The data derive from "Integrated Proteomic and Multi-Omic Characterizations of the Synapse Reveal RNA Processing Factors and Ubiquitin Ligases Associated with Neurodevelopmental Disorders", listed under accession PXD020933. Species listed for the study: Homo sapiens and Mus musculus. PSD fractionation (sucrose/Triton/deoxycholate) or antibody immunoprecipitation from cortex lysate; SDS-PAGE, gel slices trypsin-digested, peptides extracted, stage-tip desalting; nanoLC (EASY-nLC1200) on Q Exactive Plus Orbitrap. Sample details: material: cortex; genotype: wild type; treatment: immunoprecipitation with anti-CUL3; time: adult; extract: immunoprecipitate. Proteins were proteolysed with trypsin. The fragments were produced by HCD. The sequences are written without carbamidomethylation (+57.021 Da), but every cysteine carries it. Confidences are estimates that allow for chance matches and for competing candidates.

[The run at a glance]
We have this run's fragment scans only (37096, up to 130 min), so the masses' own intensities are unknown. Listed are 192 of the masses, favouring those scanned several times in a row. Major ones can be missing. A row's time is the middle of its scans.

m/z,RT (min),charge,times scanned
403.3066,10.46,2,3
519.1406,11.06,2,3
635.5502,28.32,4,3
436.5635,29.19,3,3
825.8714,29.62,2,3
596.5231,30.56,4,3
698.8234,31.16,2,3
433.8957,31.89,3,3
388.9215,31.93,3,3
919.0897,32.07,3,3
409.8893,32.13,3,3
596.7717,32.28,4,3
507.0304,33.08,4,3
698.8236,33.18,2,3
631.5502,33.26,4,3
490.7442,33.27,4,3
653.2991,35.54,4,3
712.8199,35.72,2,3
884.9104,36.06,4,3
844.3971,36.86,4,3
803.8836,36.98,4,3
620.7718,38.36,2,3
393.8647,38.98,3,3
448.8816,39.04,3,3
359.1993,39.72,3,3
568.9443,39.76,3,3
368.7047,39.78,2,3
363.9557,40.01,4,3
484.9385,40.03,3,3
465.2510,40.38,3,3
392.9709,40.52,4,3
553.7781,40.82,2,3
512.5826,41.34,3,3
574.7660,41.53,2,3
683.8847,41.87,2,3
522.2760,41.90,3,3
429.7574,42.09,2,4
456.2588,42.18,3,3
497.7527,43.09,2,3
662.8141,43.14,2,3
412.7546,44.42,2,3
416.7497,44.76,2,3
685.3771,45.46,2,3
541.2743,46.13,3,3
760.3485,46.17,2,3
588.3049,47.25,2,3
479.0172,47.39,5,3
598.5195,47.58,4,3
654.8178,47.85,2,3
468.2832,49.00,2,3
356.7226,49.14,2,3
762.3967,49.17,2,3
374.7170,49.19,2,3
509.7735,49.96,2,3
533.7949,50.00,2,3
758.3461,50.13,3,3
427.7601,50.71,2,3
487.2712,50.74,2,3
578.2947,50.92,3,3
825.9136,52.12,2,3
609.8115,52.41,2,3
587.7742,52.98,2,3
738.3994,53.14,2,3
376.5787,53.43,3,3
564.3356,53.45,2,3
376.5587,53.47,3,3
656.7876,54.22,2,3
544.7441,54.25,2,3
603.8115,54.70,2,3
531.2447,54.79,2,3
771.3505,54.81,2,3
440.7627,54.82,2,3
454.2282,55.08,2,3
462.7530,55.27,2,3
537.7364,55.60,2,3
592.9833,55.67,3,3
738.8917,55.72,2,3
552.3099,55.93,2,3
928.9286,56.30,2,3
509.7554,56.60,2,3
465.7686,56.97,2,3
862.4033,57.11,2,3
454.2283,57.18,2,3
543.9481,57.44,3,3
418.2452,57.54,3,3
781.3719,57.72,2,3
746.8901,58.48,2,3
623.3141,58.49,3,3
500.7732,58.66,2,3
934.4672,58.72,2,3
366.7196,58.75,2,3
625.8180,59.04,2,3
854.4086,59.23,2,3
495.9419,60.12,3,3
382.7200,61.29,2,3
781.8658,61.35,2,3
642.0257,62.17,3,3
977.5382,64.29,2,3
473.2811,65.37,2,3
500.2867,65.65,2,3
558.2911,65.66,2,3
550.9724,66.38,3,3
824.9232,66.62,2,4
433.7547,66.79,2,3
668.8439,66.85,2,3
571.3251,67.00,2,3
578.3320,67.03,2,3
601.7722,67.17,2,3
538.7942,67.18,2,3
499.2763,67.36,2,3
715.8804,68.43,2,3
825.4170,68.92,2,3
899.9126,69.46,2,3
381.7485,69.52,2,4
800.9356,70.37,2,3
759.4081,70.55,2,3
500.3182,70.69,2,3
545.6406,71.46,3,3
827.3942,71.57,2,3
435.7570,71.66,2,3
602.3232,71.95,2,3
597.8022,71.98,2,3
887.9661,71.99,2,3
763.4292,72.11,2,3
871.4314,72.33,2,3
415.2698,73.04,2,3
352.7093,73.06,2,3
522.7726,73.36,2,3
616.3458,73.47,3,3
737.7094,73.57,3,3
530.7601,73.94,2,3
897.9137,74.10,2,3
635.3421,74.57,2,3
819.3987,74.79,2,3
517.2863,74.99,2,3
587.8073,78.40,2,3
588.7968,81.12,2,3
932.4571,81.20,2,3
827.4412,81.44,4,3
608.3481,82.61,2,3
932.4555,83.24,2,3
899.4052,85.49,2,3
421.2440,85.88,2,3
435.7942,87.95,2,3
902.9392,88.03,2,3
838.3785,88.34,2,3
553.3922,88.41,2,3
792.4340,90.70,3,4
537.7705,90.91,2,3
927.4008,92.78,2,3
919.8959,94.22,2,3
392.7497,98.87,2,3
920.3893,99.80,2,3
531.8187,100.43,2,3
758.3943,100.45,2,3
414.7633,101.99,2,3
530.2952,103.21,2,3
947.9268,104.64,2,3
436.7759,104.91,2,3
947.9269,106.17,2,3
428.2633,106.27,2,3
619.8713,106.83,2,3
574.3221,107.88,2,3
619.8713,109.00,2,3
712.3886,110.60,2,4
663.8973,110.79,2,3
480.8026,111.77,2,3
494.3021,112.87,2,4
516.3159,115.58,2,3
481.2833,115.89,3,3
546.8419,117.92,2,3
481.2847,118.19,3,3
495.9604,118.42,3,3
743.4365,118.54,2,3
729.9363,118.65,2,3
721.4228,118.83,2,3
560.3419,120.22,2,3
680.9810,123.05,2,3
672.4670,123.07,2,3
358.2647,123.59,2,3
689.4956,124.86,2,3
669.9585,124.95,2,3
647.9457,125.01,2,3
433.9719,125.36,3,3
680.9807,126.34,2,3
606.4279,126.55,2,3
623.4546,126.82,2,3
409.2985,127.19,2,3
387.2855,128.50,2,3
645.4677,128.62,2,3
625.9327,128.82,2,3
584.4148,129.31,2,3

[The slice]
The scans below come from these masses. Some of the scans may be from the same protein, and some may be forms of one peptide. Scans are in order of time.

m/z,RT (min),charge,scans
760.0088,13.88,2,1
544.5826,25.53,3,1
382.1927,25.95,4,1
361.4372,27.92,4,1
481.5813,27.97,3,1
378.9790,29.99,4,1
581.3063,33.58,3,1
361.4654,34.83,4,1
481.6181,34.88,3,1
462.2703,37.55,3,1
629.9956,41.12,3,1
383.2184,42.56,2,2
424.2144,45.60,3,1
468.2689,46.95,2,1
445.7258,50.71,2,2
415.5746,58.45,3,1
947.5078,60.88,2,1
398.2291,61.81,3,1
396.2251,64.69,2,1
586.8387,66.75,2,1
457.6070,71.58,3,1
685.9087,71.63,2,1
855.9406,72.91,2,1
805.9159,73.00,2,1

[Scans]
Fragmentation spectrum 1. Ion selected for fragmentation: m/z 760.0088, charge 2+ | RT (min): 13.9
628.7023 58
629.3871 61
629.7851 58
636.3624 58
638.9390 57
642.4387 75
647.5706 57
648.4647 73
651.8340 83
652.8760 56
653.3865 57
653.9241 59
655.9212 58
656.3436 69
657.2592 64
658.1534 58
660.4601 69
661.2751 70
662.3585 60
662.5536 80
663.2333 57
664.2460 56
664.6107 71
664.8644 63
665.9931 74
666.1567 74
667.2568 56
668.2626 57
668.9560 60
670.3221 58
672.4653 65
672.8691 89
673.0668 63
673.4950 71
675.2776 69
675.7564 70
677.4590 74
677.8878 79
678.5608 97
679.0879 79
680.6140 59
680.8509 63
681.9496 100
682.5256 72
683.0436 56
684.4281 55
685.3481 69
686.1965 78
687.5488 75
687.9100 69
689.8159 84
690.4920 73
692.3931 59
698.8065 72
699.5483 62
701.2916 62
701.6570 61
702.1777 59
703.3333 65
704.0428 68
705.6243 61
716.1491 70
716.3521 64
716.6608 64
Peak identities: -
Ranking: unassigned

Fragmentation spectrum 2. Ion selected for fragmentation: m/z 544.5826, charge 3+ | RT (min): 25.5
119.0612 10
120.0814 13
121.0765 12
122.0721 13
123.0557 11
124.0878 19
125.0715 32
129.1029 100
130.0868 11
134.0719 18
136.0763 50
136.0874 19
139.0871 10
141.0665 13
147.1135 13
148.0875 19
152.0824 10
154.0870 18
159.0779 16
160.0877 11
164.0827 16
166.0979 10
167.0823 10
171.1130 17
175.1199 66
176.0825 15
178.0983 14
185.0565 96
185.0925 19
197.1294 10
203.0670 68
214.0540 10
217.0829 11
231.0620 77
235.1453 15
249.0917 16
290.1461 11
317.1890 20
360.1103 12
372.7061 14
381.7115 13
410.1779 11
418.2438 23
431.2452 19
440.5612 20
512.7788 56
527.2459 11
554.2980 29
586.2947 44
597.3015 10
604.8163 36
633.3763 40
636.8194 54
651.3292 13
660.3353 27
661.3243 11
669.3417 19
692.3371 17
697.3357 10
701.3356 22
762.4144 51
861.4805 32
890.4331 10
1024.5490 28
Peak identities:
immonium Y: 136.0763
y1: 175.1199
a2: 203.0670
int(ES): 217.0829
b2: 231.0620
int(TM[Oxidation]): 249.0917
y2: 290.1461
y5^2: 317.1890
b3: 360.1103
y6-H2O^2: 372.7061
y6^2: 381.7115
int(M[Oxidation]YV): 410.1779
y3: 418.2438
y7^2: 431.2452
y8^2: 512.7788
y9-CH4SO^2: 554.2980
y9^2: 586.2947
y10-CH4SO^2: 604.8163
y5: 633.3763
y10^2: 636.8194
y11-CH4SO^2: 669.3417
y11-H2O^2: 692.3371
y11^2: 701.3356
y6: 762.4144
y7: 861.4805
y8: 1024.5490
Ranking:
  DDETM[Oxidation]YVESKKDR 99%

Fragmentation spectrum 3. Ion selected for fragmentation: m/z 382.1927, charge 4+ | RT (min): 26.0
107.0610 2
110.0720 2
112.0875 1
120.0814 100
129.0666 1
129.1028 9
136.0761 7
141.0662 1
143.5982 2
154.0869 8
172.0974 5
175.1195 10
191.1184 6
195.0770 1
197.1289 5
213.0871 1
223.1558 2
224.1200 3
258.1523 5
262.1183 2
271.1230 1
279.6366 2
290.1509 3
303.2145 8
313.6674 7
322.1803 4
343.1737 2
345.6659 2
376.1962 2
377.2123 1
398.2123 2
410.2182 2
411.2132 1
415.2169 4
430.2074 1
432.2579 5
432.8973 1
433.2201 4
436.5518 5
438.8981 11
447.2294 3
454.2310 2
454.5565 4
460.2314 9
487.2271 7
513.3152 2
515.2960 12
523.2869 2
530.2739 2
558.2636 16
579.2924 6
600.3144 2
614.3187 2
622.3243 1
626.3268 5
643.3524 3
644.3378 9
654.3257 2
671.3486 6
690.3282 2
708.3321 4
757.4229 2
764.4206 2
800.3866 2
Peak identities:
immonium R-NH3: 112.0875
immonium F: 120.0814
y2-NH3^2: 143.5982
y1: 175.1195
a2: 191.1184
y4-CH4SO^2: 258.1523
y4^2: 290.1509
y2: 303.2145
int(ADR): 343.1737
y5-H2O^2: 345.6659
y9^3: 398.2123
y6^2: 411.2132
int(ADRS): 430.2074
y3: 432.2579
y10^3: 436.5518
y11^3: 460.2314
int(DRSQ): 487.2271
y4-CH4SO: 515.2960
y4: 579.2924
y10-CH4SO^2: 622.3243
y5-CH4SO: 644.3378
y10^2: 654.3257
y5-H2O: 690.3282
y5: 708.3321
y6-CH4SO: 757.4229
Ranking:
  FADRSQLEM[Oxidation]EKR 99%

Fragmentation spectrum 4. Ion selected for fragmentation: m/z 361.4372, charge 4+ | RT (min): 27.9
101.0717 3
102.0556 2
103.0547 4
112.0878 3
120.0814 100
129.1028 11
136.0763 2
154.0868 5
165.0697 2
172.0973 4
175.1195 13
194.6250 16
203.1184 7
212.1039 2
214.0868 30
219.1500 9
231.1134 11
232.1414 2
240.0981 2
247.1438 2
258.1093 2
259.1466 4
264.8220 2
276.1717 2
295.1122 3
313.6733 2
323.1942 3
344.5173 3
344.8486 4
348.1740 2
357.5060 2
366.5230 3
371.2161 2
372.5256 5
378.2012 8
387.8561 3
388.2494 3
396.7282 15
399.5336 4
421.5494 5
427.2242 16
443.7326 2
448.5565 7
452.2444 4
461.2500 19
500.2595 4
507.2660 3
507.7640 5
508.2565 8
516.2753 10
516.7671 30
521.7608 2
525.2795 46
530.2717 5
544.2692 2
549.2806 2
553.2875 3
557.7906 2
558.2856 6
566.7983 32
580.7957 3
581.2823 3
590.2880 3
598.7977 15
Peak identities:
immonium Q: 101.0717
immonium E: 102.0556
immonium R-NH3: 112.0878
immonium F: 120.0814
y1: 175.1195
y3^2: 194.6250
a2: 219.1500
int(QE-H2O): 240.0981
b2: 247.1438
int(QE): 258.1093
y4^2: 259.1466
y6^3: 264.8220
int(FK): 276.1717
int(FM[Oxidation]): 295.1122
y5^2: 323.1942
y3-NH3: 371.2161
y6^2: 396.7282
y9^3: 399.5336
y10^3: 448.5565
y7-H2O^2: 452.2444
y7^2: 461.2500
y4-NH3: 500.2595
y8-H2O^2: 516.2753
y8-NH3^2: 516.7671
y8^2: 525.2795
y9-CH4SO^2: 566.7983
y9-NH3^2: 590.2880
y9^2: 598.7977
Ranking:
  VFM[Oxidation]QEFKEGRR 99%

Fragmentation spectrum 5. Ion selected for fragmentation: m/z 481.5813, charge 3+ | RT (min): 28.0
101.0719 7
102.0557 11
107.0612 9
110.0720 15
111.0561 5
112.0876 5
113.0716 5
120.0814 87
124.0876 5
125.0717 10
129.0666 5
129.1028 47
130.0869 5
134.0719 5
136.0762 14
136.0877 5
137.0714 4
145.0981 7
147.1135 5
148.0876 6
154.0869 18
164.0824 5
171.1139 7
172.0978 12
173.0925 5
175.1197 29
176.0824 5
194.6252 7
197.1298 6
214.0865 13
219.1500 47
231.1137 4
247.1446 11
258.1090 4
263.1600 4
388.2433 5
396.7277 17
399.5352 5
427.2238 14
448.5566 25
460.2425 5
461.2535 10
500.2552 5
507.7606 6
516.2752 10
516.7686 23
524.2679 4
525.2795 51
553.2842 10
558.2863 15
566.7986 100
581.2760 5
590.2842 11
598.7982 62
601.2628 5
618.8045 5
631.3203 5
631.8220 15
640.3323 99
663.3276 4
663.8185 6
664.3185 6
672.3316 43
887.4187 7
Same neutral mass as scan 4, in a different charge state and at about the same time. Shared peaks include scan 4's y1, y3^2, y6^2, y7^2, y8^2, y9^2, y9^3 and y10^3.
Peak identities:
immonium Q: 101.0719
immonium E: 102.0557
immonium R-NH3: 112.0876
immonium F: 120.0814
y1: 175.1197
y3^2: 194.6252
a2: 219.1500
b2: 247.1446
int(QE): 258.1090
y3: 388.2433
y6^2: 396.7277
y9^3: 399.5352
y10^3: 448.5566
y7^2: 461.2535
y4-NH3: 500.2552
y8-H2O^2: 516.2752
y8-NH3^2: 516.7686
y8^2: 525.2795
y9-CH4SO^2: 566.7986
y9-NH3^2: 590.2842
y9^2: 598.7982
y10-CH4SO^2: 640.3323
y10-H2O^2: 663.3276
y10-NH3^2: 663.8185
y10-NH3^2 iso1: 664.3185
y10^2: 672.3316
Ranking:
  VFM[Oxidation]QEFKEGRR 99%

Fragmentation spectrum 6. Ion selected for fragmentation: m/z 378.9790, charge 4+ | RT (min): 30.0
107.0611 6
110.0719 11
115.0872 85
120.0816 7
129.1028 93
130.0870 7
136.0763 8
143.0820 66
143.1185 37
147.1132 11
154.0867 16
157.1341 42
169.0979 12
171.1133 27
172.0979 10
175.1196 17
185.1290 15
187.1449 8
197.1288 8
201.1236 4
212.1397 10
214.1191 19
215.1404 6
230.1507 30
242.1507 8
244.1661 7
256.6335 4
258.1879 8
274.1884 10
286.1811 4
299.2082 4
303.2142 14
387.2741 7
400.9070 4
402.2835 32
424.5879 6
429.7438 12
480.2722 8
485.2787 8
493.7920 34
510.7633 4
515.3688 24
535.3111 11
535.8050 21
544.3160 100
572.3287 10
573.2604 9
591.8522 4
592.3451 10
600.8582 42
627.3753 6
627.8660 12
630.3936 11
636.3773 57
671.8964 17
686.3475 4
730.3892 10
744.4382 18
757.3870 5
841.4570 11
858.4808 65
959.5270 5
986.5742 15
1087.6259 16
Peak identities:
int(AA-CO): 115.0872
y1-H2O: 129.1028
y1-NH3: 130.0870
int(AA): 143.0820
a2: 143.1185
y1: 147.1132
int(AI-CO): 157.1341
b2: 171.1133
int(AI): 185.1290
int(IT-CO): 187.1449
int(IT-H2O): 197.1288
int(TK-H2O): 212.1397
int(AAA): 214.1191
int(IT): 215.1404
int(TK): 230.1507
b3: 242.1507
y4^2: 258.1879
y2: 303.2142
y10^3: 400.9070
y3: 402.2835
y11^3: 424.5879
y7^2: 429.7438
y8-NH3^2: 485.2787
y8^2: 493.7920
y4: 515.3688
y9-H2O^2: 535.3111
y9-NH3^2: 535.8050
y9^2: 544.3160
y10-H2O^2: 591.8522
y10-NH3^2: 592.3451
y10^2: 600.8582
y11-H2O^2: 627.3753
y11-NH3^2: 627.8660
y5: 630.3936
y11^2: 636.3773
y12^2: 671.8964
y6: 744.4382
y7-NH3: 841.4570
y7: 858.4808
y8: 986.5742
y9: 1087.6259
Ranking:
  VAAAITKNNDLVRK 99%

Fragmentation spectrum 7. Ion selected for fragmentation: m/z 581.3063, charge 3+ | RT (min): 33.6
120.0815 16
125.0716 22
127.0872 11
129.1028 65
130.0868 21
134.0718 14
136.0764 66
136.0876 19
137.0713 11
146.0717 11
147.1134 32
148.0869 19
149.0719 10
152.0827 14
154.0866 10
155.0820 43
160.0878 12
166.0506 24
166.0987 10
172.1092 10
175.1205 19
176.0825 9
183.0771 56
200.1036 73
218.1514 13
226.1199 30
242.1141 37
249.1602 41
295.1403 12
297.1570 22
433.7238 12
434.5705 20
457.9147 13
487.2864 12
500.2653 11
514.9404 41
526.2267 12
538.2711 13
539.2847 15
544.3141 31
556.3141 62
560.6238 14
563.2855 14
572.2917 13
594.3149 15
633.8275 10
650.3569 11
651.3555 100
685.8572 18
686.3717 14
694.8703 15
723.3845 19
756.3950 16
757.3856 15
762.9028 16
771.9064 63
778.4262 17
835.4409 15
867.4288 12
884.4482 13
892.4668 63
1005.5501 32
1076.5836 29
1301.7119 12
Peak identities:
int(PG-CO): 127.0872
y1-H2O: 129.1028
y1-NH3: 130.0868
y1: 147.1134
int(PG): 155.0820
a2: 172.1092
b2-NH3: 183.0771
b2: 200.1036
y2: 218.1514
int(QP): 226.1199
int(PGS): 242.1141
b3: 297.1570
y5: 487.2864
y17^3: 514.9404
b6: 538.2711
y6: 544.3141
y13-NH3^2: 594.3149
y14^2: 651.3555
y15-H2O^2: 685.8572
y15^2: 694.8703
y16^2: 723.3845
y17-H2O^2: 762.9028
y17^2: 771.9064
y8: 778.4262
y9: 835.4409
y10: 892.4668
y11: 1005.5501
y12: 1076.5836
y14: 1301.7119
Ranking:
  AQPGSPQALGGPHGPATAK 99%

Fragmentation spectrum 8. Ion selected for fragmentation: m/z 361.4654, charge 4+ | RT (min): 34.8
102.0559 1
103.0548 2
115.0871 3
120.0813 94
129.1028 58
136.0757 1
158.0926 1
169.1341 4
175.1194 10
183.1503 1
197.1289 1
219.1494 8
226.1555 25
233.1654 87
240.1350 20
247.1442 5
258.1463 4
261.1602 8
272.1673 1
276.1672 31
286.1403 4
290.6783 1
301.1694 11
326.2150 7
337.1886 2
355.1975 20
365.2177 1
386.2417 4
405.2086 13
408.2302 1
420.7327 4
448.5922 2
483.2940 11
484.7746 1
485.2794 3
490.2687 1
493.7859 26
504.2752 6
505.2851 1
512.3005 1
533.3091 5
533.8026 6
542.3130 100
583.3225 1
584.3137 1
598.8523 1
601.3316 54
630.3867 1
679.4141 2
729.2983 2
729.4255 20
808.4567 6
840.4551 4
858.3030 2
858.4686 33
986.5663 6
Peak identities:
immonium E: 102.0559
immonium F: 120.0813
y1-NH3: 158.0926
int(PV-CO): 169.1341
y1: 175.1194
int(PV): 197.1289
a2: 219.1494
int(PK): 226.1555
int(FI-CO): 233.1654
int(KE-H2O): 240.1350
b2: 247.1442
int(KE): 258.1463
int(FI): 261.1602
y2: 276.1672
y5^2: 301.1694
int(PKE-H2O): 337.1886
int(PKE): 355.1975
y6^2: 365.2177
int(KEK): 386.2417
y3: 405.2086
y7-H2O^2: 420.7327
y11^3: 448.5922
int(PKEK): 483.2940
y8^2: 493.7859
y4: 504.2752
y9-H2O^2: 533.3091
y9-NH3^2: 533.8026
y9^2: 542.3130
y5-H2O: 583.3225
y10^2: 598.8523
y5: 601.3316
int(PKEKPV): 679.4141
y6: 729.4255
y7-H2O: 840.4551
y7: 858.4686
y8: 986.5663
Ranking:
  VFIPKEKPVETR 99%

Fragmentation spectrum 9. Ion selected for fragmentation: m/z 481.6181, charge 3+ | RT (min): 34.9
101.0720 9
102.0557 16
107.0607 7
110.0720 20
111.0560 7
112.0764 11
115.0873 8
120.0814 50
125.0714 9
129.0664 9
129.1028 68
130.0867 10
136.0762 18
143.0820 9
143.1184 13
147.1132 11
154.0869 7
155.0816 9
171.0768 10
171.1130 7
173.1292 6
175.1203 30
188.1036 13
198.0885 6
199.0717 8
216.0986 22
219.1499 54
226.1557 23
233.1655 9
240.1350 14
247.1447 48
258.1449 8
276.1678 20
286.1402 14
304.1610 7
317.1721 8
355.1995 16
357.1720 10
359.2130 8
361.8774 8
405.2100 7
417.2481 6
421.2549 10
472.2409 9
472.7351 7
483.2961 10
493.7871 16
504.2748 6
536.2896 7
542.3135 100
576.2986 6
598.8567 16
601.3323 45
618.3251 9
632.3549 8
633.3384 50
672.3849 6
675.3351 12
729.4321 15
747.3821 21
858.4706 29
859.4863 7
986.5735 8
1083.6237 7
The same neutral mass as scan 8, in a different charge state and at about the same time. Recurring here: that scan's y4, y5, y6, y7, y8, y8^2, y9^2 and y10^2.
Peak identities:
immonium E: 102.0557
immonium F: 120.0814
y1: 175.1203
a2: 219.1499
int(PK): 226.1557
int(KE-H2O): 240.1350
b2: 247.1447
int(KE): 258.1449
y2: 276.1678
int(PKE): 355.1995
y9^3: 361.8774
y3: 405.2100
int(PKEK): 483.2961
y8^2: 493.7871
y4: 504.2748
y9^2: 542.3135
y10^2: 598.8567
y5: 601.3323
y11^2: 672.3849
y6: 729.4321
y7: 858.4706
y8: 986.5735
y9: 1083.6237
Ranking:
  VFIPKEKPVETR 99%

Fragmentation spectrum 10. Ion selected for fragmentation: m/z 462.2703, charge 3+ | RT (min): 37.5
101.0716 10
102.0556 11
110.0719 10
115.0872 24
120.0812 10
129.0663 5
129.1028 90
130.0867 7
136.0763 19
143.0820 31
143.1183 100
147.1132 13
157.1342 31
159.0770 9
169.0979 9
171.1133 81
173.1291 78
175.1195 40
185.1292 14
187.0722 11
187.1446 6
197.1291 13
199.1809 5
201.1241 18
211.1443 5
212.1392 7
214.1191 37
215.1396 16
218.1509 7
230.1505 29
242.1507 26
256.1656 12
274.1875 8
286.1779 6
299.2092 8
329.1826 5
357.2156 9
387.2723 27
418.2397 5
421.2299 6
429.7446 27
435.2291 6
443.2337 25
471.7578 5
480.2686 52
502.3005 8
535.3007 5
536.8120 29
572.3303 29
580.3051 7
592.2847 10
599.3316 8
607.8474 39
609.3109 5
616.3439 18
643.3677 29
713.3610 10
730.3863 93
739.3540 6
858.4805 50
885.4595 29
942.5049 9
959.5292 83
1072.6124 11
Against scan 6, this peptide measures about 128.10 Da lighter. Recurring here: that scan's b2 and b3. Shifted by that mass: that scan's y2 to 175.1195 (y1 here), y3 to 274.1875 (y2 here), y4 to 387.2723 (y3 here), y5 to 502.3005 (y4 here), y6 to 616.3439 (y5 here).
Peak identities:
int(AA-CO): 115.0872
int(AA): 143.0820
a2: 143.1183
int(AI-CO): 157.1342
b2: 171.1133
y1: 175.1195
int(AI): 185.1292
int(IT-CO): 187.1446
int(IT-H2O): 197.1291
int(TK-H2O): 212.1392
int(AAA): 214.1191
int(IT): 215.1396
int(TK): 230.1505
b3: 242.1507
int(AAI): 256.1656
y2: 274.1875
int(AIT): 286.1779
int(AAIT): 357.2156
y3: 387.2723
y7-NH3^2: 421.2299
y7^2: 429.7446
y8-NH3^2: 471.7578
y8^2: 480.2686
y4: 502.3005
y9^2: 536.8120
y10^2: 572.3303
y11-NH3^2: 599.3316
y11^2: 607.8474
y5: 616.3439
y12^2: 643.3677
y6-NH3: 713.3610
y6: 730.3863
y7: 858.4805
y8-NH3: 942.5049
y8: 959.5292
y9: 1072.6124
Ranking:
  VAAAITKNNDLVR 99%

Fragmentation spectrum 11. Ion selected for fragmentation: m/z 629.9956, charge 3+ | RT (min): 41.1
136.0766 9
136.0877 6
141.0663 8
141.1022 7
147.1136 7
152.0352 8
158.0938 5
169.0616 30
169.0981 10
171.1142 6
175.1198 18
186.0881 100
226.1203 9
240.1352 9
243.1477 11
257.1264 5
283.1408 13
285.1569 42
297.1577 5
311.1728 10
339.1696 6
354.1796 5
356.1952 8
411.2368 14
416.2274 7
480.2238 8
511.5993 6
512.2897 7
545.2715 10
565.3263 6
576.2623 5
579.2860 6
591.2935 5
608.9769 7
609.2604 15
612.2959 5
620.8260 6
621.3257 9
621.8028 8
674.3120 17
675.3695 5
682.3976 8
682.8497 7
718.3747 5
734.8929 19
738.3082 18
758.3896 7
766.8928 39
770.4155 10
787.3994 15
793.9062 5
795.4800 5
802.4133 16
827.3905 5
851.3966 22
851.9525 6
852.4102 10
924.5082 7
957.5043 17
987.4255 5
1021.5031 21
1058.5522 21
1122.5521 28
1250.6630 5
Peak identities:
int(AP-CO): 141.1022
a2: 158.0938
b2-NH3: 169.0616
int(AP): 169.0981
int(VA): 171.1142
y1: 175.1198
b2: 186.0881
int(APA): 240.1352
int(NK): 243.1477
int(PAN): 283.1408
b3: 285.1569
b4-NH3: 339.1696
int(APAN): 354.1796
b4: 356.1952
int(PANK): 411.2368
y4-CH4SO: 416.2274
y4: 480.2238
y5-CH4SO: 545.2715
y6-CH4SO: 674.3120
y12^2: 682.8497
y13^2: 718.3747
y14-CH4SO^2: 734.8929
y6: 738.3082
y14-NH3^2: 758.3896
y14^2: 766.8928
y15-CH4SO^2: 770.4155
y7-CH4SO: 787.3994
y15-NH3^2: 793.9062
y15^2: 802.4133
y7: 851.3966
y16^2: 851.9525
y9-CH4SO: 957.5043
y9: 1021.5031
y10-CH4SO: 1058.5522
y10: 1122.5521
Ranking:
  GQVAPANKTGILEESM[Oxidation]AR 99%

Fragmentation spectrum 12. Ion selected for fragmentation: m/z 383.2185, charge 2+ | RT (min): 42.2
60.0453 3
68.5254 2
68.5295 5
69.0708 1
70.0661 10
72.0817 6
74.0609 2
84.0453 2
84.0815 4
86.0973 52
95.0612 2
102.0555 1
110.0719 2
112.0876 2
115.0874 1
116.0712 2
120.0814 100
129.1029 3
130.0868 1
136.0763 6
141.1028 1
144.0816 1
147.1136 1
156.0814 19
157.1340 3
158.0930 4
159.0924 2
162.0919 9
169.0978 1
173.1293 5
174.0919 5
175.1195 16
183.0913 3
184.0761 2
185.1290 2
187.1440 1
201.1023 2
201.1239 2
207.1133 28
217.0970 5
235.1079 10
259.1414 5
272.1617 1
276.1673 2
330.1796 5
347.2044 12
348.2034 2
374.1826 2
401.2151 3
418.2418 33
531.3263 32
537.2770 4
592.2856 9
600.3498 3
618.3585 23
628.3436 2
Peak identities:
immonium S: 60.0453
immonium T: 74.0609
immonium L/I: 86.0973
immonium R-NH3: 112.0876
immonium F: 120.0814
int(LA-CO): 157.1340
y1-NH3: 158.0930
int(SL-CO): 173.1293
y1: 175.1195
int(LA): 185.1290
int(SL): 201.1239
a2: 207.1133
b2-H2O: 217.0970
b2: 235.1079
y2-NH3: 259.1414
int(SLA): 272.1617
y2: 276.1673
b3-H2O: 330.1796
y3: 347.2044
b4-H2O: 401.2151
y4: 418.2418
y5: 531.3263
y6-H2O: 600.3498
y6: 618.3585
Ranking:
  FSLAATR 99%

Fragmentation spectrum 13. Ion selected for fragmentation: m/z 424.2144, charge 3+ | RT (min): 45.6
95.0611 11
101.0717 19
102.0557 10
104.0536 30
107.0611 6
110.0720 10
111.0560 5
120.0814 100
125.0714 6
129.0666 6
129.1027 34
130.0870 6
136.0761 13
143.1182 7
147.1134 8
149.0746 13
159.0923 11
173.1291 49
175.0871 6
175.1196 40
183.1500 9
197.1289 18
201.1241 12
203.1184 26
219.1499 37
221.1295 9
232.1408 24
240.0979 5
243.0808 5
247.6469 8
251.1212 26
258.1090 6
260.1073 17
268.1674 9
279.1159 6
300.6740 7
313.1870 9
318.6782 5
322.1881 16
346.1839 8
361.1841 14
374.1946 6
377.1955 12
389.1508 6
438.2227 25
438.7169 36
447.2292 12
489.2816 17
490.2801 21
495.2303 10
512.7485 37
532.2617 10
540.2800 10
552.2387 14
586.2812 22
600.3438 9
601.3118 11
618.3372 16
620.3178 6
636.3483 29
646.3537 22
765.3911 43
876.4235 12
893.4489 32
Against scan 5, this peptide measures about 172.10 Da lighter. Shared peaks include scan 5's y1. Moved by the same mass, divided by the ion's charge: that scan's y9^2 to 512.7485 (y8^2 here), y10^2 to 586.2812 (y9^2 here).
Peak identities:
immonium Q: 101.0717
immonium E: 102.0557
immonium M: 104.0536
immonium F: 120.0814
y1: 175.1196
a2: 219.1499
y2: 232.1408
int(QE-H2O): 240.0979
int(FM-CO): 251.1212
int(QE): 258.1090
int(MQ): 260.1073
int(FM): 279.1159
y5^2: 318.6782
y3: 361.1841
y6-H2O^2: 374.1946
int(MQE): 389.1508
y7-H2O^2: 438.2227
y7-NH3^2: 438.7169
y7^2: 447.2292
y4: 489.2816
y8^2: 512.7485
y9^2: 586.2812
y5-H2O: 618.3372
y5: 636.3483
y6: 765.3911
y7-NH3: 876.4235
y7: 893.4489
Ranking:
  VFMQEFKEGR 99%

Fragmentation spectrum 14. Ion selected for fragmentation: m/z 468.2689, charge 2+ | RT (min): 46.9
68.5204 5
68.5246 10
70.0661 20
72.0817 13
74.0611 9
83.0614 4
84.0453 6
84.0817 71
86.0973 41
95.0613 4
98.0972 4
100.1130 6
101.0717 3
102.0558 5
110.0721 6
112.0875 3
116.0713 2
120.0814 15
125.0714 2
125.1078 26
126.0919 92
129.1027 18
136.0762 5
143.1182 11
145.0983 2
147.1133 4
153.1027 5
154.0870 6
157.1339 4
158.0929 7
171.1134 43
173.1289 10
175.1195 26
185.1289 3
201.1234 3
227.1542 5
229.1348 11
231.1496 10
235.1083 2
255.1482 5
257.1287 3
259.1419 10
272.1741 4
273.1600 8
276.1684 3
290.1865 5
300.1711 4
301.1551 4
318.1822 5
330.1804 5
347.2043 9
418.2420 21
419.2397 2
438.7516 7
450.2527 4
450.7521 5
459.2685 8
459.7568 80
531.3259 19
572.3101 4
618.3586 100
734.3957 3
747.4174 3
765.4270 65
Against scan 12, this peptide measures about 170.10 Da heavier. The peaks in common include scan 12's y1, y2, y3, y4, y5 and y6.
Peak identities:
immonium T: 74.0611
immonium K-NH3: 84.0817
immonium L/I: 86.0973
immonium R-NH3: 112.0875
immonium F: 120.0814
a1: 143.1182
int(LA-CO): 157.1339
y1-NH3: 158.0929
b1: 171.1134
int(SL-CO): 173.1289
y1: 175.1195
int(LA): 185.1289
int(SL): 201.1234
int(FS): 235.1083
y2-NH3: 259.1419
y2: 276.1684
a2: 290.1865
b2-H2O: 300.1711
b2-NH3: 301.1551
b2: 318.1822
y3-NH3: 330.1804
y3: 347.2043
y4: 418.2420
precursor-H2O^2: 459.2685
precursor-NH3^2: 459.7568
y5: 531.3259
b5-NH3: 572.3101
y6: 618.3586
y7-H2O: 747.4174
y7: 765.4270
Ranking:
  [Acetyl]-KFSLAATR 90%

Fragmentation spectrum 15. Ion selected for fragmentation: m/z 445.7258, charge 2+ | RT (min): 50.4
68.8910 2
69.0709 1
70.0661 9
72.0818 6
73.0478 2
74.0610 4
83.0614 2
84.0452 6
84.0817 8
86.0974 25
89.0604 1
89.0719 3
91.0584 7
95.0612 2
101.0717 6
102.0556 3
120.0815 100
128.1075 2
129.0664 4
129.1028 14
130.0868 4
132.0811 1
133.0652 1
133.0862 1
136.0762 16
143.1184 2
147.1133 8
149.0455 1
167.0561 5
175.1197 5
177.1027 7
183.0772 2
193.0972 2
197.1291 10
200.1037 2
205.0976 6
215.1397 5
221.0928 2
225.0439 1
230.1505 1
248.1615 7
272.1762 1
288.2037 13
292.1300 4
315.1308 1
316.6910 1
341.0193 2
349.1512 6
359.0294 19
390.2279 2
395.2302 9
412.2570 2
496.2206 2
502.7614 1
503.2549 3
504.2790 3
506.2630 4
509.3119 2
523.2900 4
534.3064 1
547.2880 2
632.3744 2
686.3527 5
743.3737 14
Peak identities:
immonium T: 74.0610
immonium Q-NH3: 84.0452
immonium K-NH3: 84.0817
immonium Q: 101.0717
immonium F: 120.0815
y1-H2O: 129.1028
y1-NH3: 130.0868
immonium Y: 136.0762
y1: 147.1133
a2: 177.1027
int(GY-CO): 193.0972
b2: 205.0976
int(GY): 221.0928
y2-H2O: 230.1505
y2: 248.1615
int(YQ): 292.1300
int(GYQ): 349.1512
y3: 395.2302
b4: 496.2206
y4-NH3: 506.2630
y4: 523.2900
y5: 686.3527
y6: 743.3737
Ranking:
  FGYQFTK 99%

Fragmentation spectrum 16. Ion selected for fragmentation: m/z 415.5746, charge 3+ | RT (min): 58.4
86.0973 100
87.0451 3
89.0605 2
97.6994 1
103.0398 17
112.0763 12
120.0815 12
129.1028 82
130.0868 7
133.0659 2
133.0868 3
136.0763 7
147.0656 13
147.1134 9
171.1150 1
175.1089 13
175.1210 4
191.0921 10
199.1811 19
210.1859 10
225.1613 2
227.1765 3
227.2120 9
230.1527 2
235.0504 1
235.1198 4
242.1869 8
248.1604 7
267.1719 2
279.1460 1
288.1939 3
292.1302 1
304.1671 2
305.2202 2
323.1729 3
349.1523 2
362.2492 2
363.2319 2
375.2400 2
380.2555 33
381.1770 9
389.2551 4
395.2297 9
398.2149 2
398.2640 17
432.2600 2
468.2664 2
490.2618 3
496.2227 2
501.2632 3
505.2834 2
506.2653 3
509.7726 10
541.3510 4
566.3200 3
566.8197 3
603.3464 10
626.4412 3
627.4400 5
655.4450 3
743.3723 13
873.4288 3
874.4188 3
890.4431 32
Relative to scan 15, the neutral mass is about 354.26 Da heavier. Recurring here: scan 15's y1, y2, y3 and y6.
Peak identities:
immonium L/I: 86.0973
immonium F: 120.0815
y1-H2O: 129.1028
y1-NH3: 130.0868
immonium Y: 136.0763
y1: 147.1134
a2: 199.1811
b2: 227.1765
y2-H2O: 230.1527
int(LK): 242.1869
y2: 248.1604
int(YQ): 292.1302
int(GYQ): 349.1523
int(LKF): 389.2551
y3: 395.2297
int(FGYQ): 496.2227
y8-NH3^2: 501.2632
y4-H2O: 505.2834
y4-NH3: 506.2653
y8^2: 509.7726
b5-H2O: 541.3510
y9^2: 566.3200
y9^2 iso1: 566.8197
y6: 743.3723
y7-NH3: 873.4288
y7: 890.4431
Ranking:
  ILKFGYQFTK 99%

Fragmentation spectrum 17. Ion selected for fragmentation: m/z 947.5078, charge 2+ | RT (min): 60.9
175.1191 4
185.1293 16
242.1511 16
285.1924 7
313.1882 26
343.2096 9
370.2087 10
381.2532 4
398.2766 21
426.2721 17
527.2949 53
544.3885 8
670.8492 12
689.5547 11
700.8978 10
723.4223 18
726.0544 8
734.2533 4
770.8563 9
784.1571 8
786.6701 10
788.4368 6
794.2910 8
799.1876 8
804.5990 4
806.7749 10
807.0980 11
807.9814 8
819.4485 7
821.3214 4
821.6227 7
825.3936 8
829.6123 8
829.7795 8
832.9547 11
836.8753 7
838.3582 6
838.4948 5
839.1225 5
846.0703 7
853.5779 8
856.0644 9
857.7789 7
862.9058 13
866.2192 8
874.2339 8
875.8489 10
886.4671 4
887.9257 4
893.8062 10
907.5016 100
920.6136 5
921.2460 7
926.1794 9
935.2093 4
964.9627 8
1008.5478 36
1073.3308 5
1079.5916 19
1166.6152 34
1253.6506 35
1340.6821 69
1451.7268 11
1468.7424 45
Peak identities:
y1: 175.1191
b2: 185.1293
int(LQ): 242.1511
a4: 285.1924
b4: 313.1882
y3: 343.2096
int(AGLQ): 370.2087
a5: 398.2766
b5: 426.2721
y5: 527.2949
y14^2: 670.8492
y7: 723.4223
b10: 886.4671
y9: 907.5016
y10: 1008.5478
y11: 1079.5916
y12: 1166.6152
y13: 1253.6506
y14: 1340.6821
y15-NH3: 1451.7268
y15: 1468.7424
Ranking:
  ALAGLQSSSATPSPVPSPAR 98%

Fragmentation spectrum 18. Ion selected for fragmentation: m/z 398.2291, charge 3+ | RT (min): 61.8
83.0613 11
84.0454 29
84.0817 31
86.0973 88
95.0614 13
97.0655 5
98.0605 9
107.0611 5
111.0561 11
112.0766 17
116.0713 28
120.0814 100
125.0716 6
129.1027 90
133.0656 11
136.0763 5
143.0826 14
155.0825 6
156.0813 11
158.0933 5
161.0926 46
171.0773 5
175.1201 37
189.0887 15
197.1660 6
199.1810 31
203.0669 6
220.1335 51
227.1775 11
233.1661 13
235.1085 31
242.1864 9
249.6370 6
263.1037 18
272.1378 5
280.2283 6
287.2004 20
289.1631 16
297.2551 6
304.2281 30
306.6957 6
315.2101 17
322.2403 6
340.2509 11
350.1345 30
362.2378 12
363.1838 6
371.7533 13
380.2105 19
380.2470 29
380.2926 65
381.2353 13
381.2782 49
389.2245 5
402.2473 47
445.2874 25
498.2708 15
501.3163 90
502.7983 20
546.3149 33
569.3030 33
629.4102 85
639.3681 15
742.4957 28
Peak identities:
immonium K-NH3: 84.0817
immonium L/I: 86.0973
immonium F: 120.0814
y1-NH3: 158.0933
a2: 161.0926
b2-H2O: 171.0773
y1: 175.1201
b2: 189.0887
int(SD): 203.0669
int(DF-CO): 235.1085
int(LK): 242.1864
int(DF): 263.1037
y2-NH3: 272.1378
y2: 289.1631
y5-NH3^2: 306.6957
y5^2: 315.2101
int(SDF): 350.1345
y6^2: 371.7533
y3: 402.2473
y7^2: 445.2874
y4: 501.3163
y8^2: 502.7983
y9^2: 546.3149
y5: 629.4102
y6: 742.4957
Ranking:
  TSDFLKVLNR 99%

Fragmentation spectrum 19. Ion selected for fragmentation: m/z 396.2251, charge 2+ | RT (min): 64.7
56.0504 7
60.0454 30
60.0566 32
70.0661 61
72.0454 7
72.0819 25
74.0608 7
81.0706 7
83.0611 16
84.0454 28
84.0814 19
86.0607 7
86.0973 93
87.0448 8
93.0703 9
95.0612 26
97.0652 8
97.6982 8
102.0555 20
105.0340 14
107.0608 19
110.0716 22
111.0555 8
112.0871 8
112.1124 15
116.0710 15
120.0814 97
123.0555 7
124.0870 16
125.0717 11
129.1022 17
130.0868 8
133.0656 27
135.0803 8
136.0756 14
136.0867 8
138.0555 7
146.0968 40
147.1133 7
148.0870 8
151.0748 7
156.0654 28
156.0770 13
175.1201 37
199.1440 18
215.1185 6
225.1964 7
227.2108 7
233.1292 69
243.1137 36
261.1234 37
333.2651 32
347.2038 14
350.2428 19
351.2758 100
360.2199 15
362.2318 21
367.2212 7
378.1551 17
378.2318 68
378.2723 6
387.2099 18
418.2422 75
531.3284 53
Relative to scan 12, this peptide measures about 26.01 Da heavier. Recurring here: scan 12's y1, y3, y4 and y5. Shifted by that mass: scan 12's b2 to 261.1234.
Peak identities:
immonium S: 60.0454
immonium T: 74.0608
immonium L/I: 86.0973
immonium R-NH3: 112.0871
immonium F: 120.0814
a1: 146.0968
y1: 175.1201
a2: 233.1292
b2-H2O: 243.1137
b2: 261.1234
y3: 347.2038
y4: 418.2422
y5: 531.3284
Ranking:
  [Delta:H(2)C(2)]-FSLAATR 85%

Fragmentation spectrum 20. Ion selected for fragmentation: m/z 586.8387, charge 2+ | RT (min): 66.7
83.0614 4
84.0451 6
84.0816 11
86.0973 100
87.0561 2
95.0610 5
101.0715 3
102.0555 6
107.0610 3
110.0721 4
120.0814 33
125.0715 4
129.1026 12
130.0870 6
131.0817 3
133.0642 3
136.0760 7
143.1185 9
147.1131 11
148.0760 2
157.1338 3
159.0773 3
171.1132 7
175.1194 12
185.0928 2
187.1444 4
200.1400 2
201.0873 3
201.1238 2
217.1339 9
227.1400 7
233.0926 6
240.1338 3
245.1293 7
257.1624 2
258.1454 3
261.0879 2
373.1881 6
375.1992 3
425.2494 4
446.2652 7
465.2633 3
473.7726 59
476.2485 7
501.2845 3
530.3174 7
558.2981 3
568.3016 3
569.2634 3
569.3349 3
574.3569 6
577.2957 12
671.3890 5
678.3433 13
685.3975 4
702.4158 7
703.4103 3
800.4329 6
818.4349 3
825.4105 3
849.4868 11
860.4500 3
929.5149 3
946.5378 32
Peak identities:
immonium E-H2O: 84.0451
immonium K-NH3: 84.0816
immonium L/I: 86.0973
immonium Q: 101.0715
immonium E: 102.0555
immonium F: 120.0814
y1-H2O: 129.1026
y1-NH3: 130.0870
int(GL-CO): 143.1185
y1: 147.1131
int(GL): 171.1132
int(PF-CO): 217.1339
b2: 227.1400
int(PF): 245.1293
int(QK): 257.1624
y2-H2O: 258.1454
int(PFQ): 373.1881
y7^2: 425.2494
y4: 446.2652
y8-NH3^2: 465.2633
y8^2: 473.7726
int(PFQK): 501.2845
y9^2: 530.3174
y5: 574.3569
int(PFQKGL): 671.3890
y6: 702.4158
y7: 849.4868
y8-NH3: 929.5149
y8: 946.5378
Ranking:
  [Acetyl]-ALPFQKGLEK 99%

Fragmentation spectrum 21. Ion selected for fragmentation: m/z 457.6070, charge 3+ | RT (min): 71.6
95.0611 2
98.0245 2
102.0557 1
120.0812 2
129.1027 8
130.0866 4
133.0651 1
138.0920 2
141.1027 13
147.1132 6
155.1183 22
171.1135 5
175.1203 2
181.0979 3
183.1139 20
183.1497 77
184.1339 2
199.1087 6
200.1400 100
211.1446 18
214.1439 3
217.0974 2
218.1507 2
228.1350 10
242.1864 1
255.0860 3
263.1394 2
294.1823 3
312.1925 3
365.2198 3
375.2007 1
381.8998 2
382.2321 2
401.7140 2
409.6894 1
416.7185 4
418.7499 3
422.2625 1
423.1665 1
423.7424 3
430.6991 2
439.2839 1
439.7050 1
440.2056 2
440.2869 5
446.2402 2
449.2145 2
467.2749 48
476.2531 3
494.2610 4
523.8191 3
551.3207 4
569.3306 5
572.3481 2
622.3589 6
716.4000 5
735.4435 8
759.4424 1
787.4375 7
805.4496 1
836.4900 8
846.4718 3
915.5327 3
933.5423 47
Peak identities:
immonium E: 102.0557
immonium F: 120.0812
y1-H2O: 129.1027
y1-NH3: 130.0866
y1: 147.1132
int(PT-CO): 171.1135
int(PT-H2O): 181.0979
y3^2: 183.1139
int(IP-CO): 183.1497
int(PT): 199.1087
a2: 200.1400
int(IP): 211.1446
y2: 218.1507
b2: 228.1350
int(LK): 242.1864
int(IPT-H2O): 294.1823
int(IPT): 312.1925
y3: 365.2198
y10^3: 381.8998
y10^3 iso1: 382.2321
y7^2: 418.7499
b8^2: 439.2839
int(PTLK): 440.2869
y8^2: 467.2749
y4-H2O: 476.2531
y4: 494.2610
y9^2: 523.8191
int(PTLKE): 569.3306
y10^2: 572.3481
y5: 622.3589
int(PTLKEF): 716.4000
y6: 735.4435
y7: 836.4900
y8-H2O: 915.5327
y8: 933.5423
Ranking:
  NIPIPTLKEFAK 99%

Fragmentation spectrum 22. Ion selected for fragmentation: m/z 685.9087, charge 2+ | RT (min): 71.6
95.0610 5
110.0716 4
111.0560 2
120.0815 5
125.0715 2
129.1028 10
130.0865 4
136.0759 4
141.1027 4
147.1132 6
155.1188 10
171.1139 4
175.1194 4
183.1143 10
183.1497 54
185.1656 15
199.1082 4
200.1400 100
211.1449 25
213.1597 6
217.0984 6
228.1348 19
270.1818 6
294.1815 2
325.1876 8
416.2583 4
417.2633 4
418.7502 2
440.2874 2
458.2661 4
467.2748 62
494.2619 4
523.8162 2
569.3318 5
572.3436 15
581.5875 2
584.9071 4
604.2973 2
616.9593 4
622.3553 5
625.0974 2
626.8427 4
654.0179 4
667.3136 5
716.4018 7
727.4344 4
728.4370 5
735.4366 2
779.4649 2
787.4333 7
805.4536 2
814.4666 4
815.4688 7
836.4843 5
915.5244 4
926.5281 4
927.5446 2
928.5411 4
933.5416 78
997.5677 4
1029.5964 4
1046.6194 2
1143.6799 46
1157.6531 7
Same neutral mass as scan 21, at another charge and at about the same time. Shared peaks include scan 21's y5, y6, y7, y7^2, y8, y8^2, y9^2 and y10^2.
Peak identities:
immonium F: 120.0815
y1-H2O: 129.1028
y1-NH3: 130.0865
y1: 147.1132
int(PT-CO): 171.1139
int(IP-CO): 183.1497
int(PT): 199.1082
a2: 200.1400
int(IP): 211.1449
b2: 228.1348
b3: 325.1876
y7^2: 418.7502
int(PTLK): 440.2874
y8-H2O^2: 458.2661
y8^2: 467.2748
y4: 494.2619
y9^2: 523.8162
int(PTLKE): 569.3318
y10^2: 572.3436
y5: 622.3553
int(PTLKEF): 716.4018
y6: 735.4366
y7: 836.4843
y8-H2O: 915.5244
y8: 933.5416
y9-NH3: 1029.5964
y9: 1046.6194
y10: 1143.6799
Ranking:
  NIPIPTLKEFAK 99%

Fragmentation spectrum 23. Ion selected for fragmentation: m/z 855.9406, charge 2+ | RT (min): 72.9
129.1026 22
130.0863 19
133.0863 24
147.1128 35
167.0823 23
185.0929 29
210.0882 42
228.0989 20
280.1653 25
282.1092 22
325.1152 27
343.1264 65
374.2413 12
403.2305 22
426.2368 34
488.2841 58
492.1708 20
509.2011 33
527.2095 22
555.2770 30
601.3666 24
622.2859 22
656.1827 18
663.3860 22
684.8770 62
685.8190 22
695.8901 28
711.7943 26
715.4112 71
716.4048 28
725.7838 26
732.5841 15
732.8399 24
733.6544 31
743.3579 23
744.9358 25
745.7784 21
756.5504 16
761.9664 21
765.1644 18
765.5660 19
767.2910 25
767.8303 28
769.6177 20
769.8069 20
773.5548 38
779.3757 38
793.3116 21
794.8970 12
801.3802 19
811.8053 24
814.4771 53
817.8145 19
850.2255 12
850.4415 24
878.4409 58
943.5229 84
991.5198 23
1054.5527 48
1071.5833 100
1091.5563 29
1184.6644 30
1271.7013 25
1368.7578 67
Peak identities:
y1-H2O: 129.1026
y1-NH3: 130.0863
y1: 147.1128
int(PS-H2O): 167.0823
int(PS): 185.0929
b2-H2O: 210.0882
b2: 228.0989
b3-H2O: 325.1152
b3: 343.1264
y3: 374.2413
int(PSLQ): 426.2368
y4: 488.2841
b5-H2O: 509.2011
b5: 527.2095
int(PSLQE): 555.2770
y5: 601.3666
b6-H2O: 622.2859
y12^2: 684.8770
y6: 715.4112
y7: 814.4771
y8: 943.5229
y9-NH3: 1054.5527
y9: 1071.5833
y10: 1184.6644
y11: 1271.7013
y12: 1368.7578
Ranking:
  [Acetyl]-ANDPSLQEVNLNNIK 80%

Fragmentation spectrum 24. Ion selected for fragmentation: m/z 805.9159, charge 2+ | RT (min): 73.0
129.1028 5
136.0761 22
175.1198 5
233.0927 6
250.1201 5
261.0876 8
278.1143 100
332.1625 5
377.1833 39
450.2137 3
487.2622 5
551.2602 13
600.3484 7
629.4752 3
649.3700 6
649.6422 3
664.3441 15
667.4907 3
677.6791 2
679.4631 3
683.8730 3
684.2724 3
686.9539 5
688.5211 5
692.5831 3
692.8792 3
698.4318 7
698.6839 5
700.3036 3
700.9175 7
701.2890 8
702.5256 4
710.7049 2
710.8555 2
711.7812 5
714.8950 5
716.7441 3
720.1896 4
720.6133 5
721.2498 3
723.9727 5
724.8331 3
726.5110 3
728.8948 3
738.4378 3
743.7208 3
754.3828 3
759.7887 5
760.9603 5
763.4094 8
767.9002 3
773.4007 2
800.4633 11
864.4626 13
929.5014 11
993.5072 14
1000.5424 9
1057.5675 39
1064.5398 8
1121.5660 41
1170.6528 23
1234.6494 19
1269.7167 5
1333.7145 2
Peak identities:
immonium Y: 136.0761
y1: 175.1198
a2: 250.1201
b2-NH3: 261.0876
b2: 278.1143
b3: 377.1833
y3: 450.2137
y4-CH4SO: 487.2622
y4: 551.2602
y5-CH4SO: 600.3484
y5: 664.3441
y6: 763.4094
y7-CH4SO: 800.4633
y7: 864.4626
y8-CH4SO: 929.5014
y8: 993.5072
y9-CH4SO: 1000.5424
y10-CH4SO: 1057.5675
y9: 1064.5398
y10: 1121.5660
y11-CH4SO: 1170.6528
y11: 1234.6494
y12-CH4SO: 1269.7167
y12: 1333.7145
Ranking:
  YNVLGAETVLTQM[Oxidation]R 99%

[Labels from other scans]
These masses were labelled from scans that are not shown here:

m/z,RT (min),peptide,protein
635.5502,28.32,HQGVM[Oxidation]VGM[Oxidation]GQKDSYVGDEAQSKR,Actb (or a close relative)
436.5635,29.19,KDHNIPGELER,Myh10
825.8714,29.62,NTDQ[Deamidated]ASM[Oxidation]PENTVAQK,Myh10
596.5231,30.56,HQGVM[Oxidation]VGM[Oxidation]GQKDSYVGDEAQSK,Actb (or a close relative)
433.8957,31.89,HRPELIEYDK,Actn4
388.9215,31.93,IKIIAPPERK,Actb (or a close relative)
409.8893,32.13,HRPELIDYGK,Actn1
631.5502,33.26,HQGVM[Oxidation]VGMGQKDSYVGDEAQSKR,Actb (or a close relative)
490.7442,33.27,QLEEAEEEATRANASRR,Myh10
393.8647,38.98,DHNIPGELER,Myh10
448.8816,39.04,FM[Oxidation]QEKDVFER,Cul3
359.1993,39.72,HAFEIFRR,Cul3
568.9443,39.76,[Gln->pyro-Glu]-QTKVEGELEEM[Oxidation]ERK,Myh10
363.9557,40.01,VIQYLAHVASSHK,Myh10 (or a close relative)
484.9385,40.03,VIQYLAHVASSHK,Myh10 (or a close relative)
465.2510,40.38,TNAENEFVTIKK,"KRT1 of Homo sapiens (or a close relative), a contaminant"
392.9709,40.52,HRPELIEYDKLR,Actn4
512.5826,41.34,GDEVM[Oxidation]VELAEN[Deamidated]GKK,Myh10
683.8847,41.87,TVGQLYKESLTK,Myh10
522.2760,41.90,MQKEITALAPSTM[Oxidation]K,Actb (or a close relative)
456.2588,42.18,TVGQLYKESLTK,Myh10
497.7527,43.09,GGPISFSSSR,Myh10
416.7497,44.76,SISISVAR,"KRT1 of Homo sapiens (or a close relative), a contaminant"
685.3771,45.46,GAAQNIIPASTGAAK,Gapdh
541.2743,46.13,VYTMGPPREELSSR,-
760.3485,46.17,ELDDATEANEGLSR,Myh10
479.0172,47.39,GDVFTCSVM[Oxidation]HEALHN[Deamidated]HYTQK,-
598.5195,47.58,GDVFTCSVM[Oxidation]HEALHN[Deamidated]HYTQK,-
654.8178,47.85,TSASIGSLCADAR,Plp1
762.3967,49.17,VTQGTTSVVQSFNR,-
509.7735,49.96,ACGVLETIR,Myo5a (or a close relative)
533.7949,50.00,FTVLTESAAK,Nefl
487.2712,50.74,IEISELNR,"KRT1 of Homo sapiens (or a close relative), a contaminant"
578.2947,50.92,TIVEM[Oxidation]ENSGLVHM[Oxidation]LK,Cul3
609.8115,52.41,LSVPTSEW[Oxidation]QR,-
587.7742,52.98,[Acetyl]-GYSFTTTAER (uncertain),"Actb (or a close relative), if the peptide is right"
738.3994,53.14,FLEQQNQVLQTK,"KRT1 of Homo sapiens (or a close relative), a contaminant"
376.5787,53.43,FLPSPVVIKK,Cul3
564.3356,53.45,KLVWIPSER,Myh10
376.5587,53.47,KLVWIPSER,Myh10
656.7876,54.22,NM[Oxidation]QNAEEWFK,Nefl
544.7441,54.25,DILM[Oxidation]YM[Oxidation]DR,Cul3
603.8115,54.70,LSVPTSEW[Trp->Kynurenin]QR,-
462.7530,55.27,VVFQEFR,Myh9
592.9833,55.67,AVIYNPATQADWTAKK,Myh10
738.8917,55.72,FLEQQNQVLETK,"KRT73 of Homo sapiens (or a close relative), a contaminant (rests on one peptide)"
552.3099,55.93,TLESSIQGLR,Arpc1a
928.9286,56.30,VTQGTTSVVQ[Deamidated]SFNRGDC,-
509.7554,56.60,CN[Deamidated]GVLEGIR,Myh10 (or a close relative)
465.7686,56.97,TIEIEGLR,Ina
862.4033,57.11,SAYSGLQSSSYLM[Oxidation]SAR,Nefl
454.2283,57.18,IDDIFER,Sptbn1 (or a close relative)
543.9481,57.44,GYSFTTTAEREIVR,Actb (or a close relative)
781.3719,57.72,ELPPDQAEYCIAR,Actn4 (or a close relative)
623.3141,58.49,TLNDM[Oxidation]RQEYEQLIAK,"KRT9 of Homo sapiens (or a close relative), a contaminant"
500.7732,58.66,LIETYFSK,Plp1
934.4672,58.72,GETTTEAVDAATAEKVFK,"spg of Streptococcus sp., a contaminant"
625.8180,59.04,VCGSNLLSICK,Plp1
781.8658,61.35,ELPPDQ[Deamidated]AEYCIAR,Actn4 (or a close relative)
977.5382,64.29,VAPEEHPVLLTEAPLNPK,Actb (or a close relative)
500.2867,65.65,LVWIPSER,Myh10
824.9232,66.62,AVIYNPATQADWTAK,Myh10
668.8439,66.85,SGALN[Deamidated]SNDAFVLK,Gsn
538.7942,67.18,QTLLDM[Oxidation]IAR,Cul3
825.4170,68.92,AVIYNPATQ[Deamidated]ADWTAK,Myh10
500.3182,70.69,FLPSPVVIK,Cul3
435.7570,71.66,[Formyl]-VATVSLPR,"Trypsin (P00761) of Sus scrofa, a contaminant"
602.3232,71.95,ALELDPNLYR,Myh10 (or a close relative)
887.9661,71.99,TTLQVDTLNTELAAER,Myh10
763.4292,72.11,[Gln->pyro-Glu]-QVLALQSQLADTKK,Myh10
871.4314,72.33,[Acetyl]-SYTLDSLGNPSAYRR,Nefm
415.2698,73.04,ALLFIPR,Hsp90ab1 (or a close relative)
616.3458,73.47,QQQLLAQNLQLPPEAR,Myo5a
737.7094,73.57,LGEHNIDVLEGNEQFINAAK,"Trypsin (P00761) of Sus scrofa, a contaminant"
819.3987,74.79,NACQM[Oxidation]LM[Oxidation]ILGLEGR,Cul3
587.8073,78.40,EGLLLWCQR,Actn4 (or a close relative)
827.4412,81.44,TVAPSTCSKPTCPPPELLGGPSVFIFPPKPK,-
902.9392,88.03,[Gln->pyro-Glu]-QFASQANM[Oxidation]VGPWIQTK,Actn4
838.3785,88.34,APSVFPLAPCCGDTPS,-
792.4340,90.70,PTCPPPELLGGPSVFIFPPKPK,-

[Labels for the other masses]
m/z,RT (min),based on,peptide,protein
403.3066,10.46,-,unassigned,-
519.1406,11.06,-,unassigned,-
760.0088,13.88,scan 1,unassigned,-
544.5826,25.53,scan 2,DDETM[Oxidation]YVESKKDR,Arpc2
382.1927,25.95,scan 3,FADRSQLEM[Oxidation]EKR,Ppp1r12a
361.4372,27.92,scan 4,VFM[Oxidation]QEFKEGRR,Arpc2
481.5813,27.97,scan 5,VFM[Oxidation]QEFKEGRR,Arpc2
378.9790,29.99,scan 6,VAAAITKNNDLVRK,Tmod2
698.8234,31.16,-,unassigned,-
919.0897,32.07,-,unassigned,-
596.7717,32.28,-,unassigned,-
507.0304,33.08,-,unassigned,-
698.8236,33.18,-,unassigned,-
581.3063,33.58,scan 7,AQPGSPQALGGPHGPATAK,Caskin1
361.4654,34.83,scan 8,VFIPKEKPVETR,Tmod2
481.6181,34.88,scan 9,VFIPKEKPVETR,Tmod2
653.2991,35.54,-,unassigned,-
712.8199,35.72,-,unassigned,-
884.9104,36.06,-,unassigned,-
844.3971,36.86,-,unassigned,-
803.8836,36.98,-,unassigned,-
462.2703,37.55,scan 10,VAAAITKNNDLVR,Tmod2
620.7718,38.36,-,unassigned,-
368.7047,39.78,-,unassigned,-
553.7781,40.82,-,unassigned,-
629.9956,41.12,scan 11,GQVAPANKTGILEESM[Oxidation]AR,Synpo
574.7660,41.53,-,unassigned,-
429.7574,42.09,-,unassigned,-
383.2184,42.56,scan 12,FSLAATR,Tmod2 (or a close relative)
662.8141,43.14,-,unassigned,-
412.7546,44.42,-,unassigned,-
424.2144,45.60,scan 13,VFMQEFKEGR,Arpc2
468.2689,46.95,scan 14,[Acetyl]-KFSLAATR,Tmod2
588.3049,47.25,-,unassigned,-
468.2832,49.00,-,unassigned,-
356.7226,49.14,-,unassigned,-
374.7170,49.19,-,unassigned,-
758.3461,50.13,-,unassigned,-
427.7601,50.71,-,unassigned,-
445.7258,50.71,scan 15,FGYQFTK,Tmod2
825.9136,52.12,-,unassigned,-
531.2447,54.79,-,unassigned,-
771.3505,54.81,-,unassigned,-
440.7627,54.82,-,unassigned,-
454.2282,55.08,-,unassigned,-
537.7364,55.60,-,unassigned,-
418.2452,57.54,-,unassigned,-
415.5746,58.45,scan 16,ILKFGYQFTK,Tmod2
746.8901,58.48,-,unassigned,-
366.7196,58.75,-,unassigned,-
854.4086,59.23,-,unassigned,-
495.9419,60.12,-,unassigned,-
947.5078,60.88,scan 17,ALAGLQSSSATPSPVPSPAR,Caskin1
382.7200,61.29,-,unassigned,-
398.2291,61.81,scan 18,TSDFLKVLNR,Arpc2
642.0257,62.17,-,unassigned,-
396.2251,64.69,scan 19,[Delta:H(2)C(2)]-FSLAATR,Tmod2 (or a close relative)
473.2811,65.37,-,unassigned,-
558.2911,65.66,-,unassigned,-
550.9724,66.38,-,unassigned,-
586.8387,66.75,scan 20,[Acetyl]-ALPFQKGLEK,Tmod2
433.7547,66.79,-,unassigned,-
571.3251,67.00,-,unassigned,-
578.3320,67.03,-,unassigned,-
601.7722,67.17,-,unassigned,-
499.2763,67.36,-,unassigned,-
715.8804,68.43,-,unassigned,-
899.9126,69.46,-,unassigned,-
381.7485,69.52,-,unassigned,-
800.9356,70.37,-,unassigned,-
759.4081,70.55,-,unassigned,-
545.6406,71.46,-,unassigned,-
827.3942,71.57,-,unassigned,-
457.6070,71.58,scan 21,NIPIPTLKEFAK,Tmod2
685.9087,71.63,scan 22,NIPIPTLKEFAK,Tmod2
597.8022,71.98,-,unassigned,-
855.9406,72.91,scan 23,[Acetyl]-ANDPSLQEVNLNNIK (uncertain),"Tmod2, if the peptide is right"
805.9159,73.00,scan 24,YNVLGAETVLTQM[Oxidation]R,Hnrnpul2
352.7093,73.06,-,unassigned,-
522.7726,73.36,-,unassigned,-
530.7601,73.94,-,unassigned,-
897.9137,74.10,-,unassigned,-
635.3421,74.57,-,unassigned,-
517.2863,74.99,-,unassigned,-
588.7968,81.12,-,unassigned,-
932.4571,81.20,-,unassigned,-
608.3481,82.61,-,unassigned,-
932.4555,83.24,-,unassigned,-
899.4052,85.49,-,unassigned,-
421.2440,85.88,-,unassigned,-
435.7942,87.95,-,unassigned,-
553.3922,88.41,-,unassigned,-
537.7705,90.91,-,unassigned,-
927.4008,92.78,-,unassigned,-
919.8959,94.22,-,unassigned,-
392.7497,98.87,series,"likely an ethoxylated polymer, one of a series 44.026 Da apart in neutral mass",-
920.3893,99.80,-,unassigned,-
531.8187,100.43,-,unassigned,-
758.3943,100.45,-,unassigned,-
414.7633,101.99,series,"likely an ethoxylated polymer, one of a series 44.026 Da apart in neutral mass",-
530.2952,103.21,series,"likely an ethoxylated polymer, one of a series 44.026 Da apart in neutral mass",-
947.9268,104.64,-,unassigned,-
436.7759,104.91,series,"likely an ethoxylated polymer, one of a series 44.026 Da apart in neutral mass",-
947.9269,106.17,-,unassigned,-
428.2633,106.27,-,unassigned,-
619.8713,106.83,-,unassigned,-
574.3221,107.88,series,"likely an ethoxylated polymer, one of a series 44.026 Da apart in neutral mass",-
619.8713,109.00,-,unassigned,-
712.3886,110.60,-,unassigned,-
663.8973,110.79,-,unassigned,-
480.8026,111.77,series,"likely an ethoxylated polymer, one of a series 44.026 Da apart in neutral mass",-
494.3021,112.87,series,"likely an ethoxylated polymer, one of a series 44.026 Da apart in neutral mass",-
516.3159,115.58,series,"likely an ethoxylated polymer, one of a series 44.026 Da apart in neutral mass",-
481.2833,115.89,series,"likely an ethoxylated polymer, one of a series 44.026 Da apart in neutral mass",-
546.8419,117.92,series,"likely an ethoxylated polymer, one of a series 44.026 Da apart in neutral mass",-
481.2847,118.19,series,"likely an ethoxylated polymer, one of a series 44.026 Da apart in neutral mass",-
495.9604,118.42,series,"likely an ethoxylated polymer, one of a series 44.026 Da apart in neutral mass",-
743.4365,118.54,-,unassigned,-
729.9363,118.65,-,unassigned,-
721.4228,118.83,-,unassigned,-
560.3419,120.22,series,"likely an ethoxylated polymer, one of a series 44.026 Da apart in neutral mass",-
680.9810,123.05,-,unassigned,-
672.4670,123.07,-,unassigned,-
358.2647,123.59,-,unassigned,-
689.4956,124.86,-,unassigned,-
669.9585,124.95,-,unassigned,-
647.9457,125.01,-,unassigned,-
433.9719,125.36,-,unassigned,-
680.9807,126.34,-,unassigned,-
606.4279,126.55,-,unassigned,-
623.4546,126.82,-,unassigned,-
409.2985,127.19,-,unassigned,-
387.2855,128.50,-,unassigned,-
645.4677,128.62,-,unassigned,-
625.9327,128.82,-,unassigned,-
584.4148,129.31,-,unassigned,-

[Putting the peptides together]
- Scans 2, 4, 5, 13 and 18: 4 peptides of Actin-related protein 2/3 complex subunit 2 (Arpc2, Q9CVB6). These scans cover residues 148-160, 180-190 and 270-279 of its 300 residues.
- Scans 6, 8, 9, 10, 12, 14, 15, 16, 19, 20, 21 and 22: 9 peptides of Tropomodulin-2 (Tmod2, Q9JKK7). These scans cover residues 2-11, 97-108, 209-220, 230-237, 314-323 and 330-343 of its 351 residues. 1 of the peptides could also come from a close relative. Scan 23 may belong here too.
- Scans 7 and 17: 2 peptides of Caskin-1 (Caskin1, Q6P9K8). These scans cover residues 787-805 and 1288-1307 of its 1431 residues.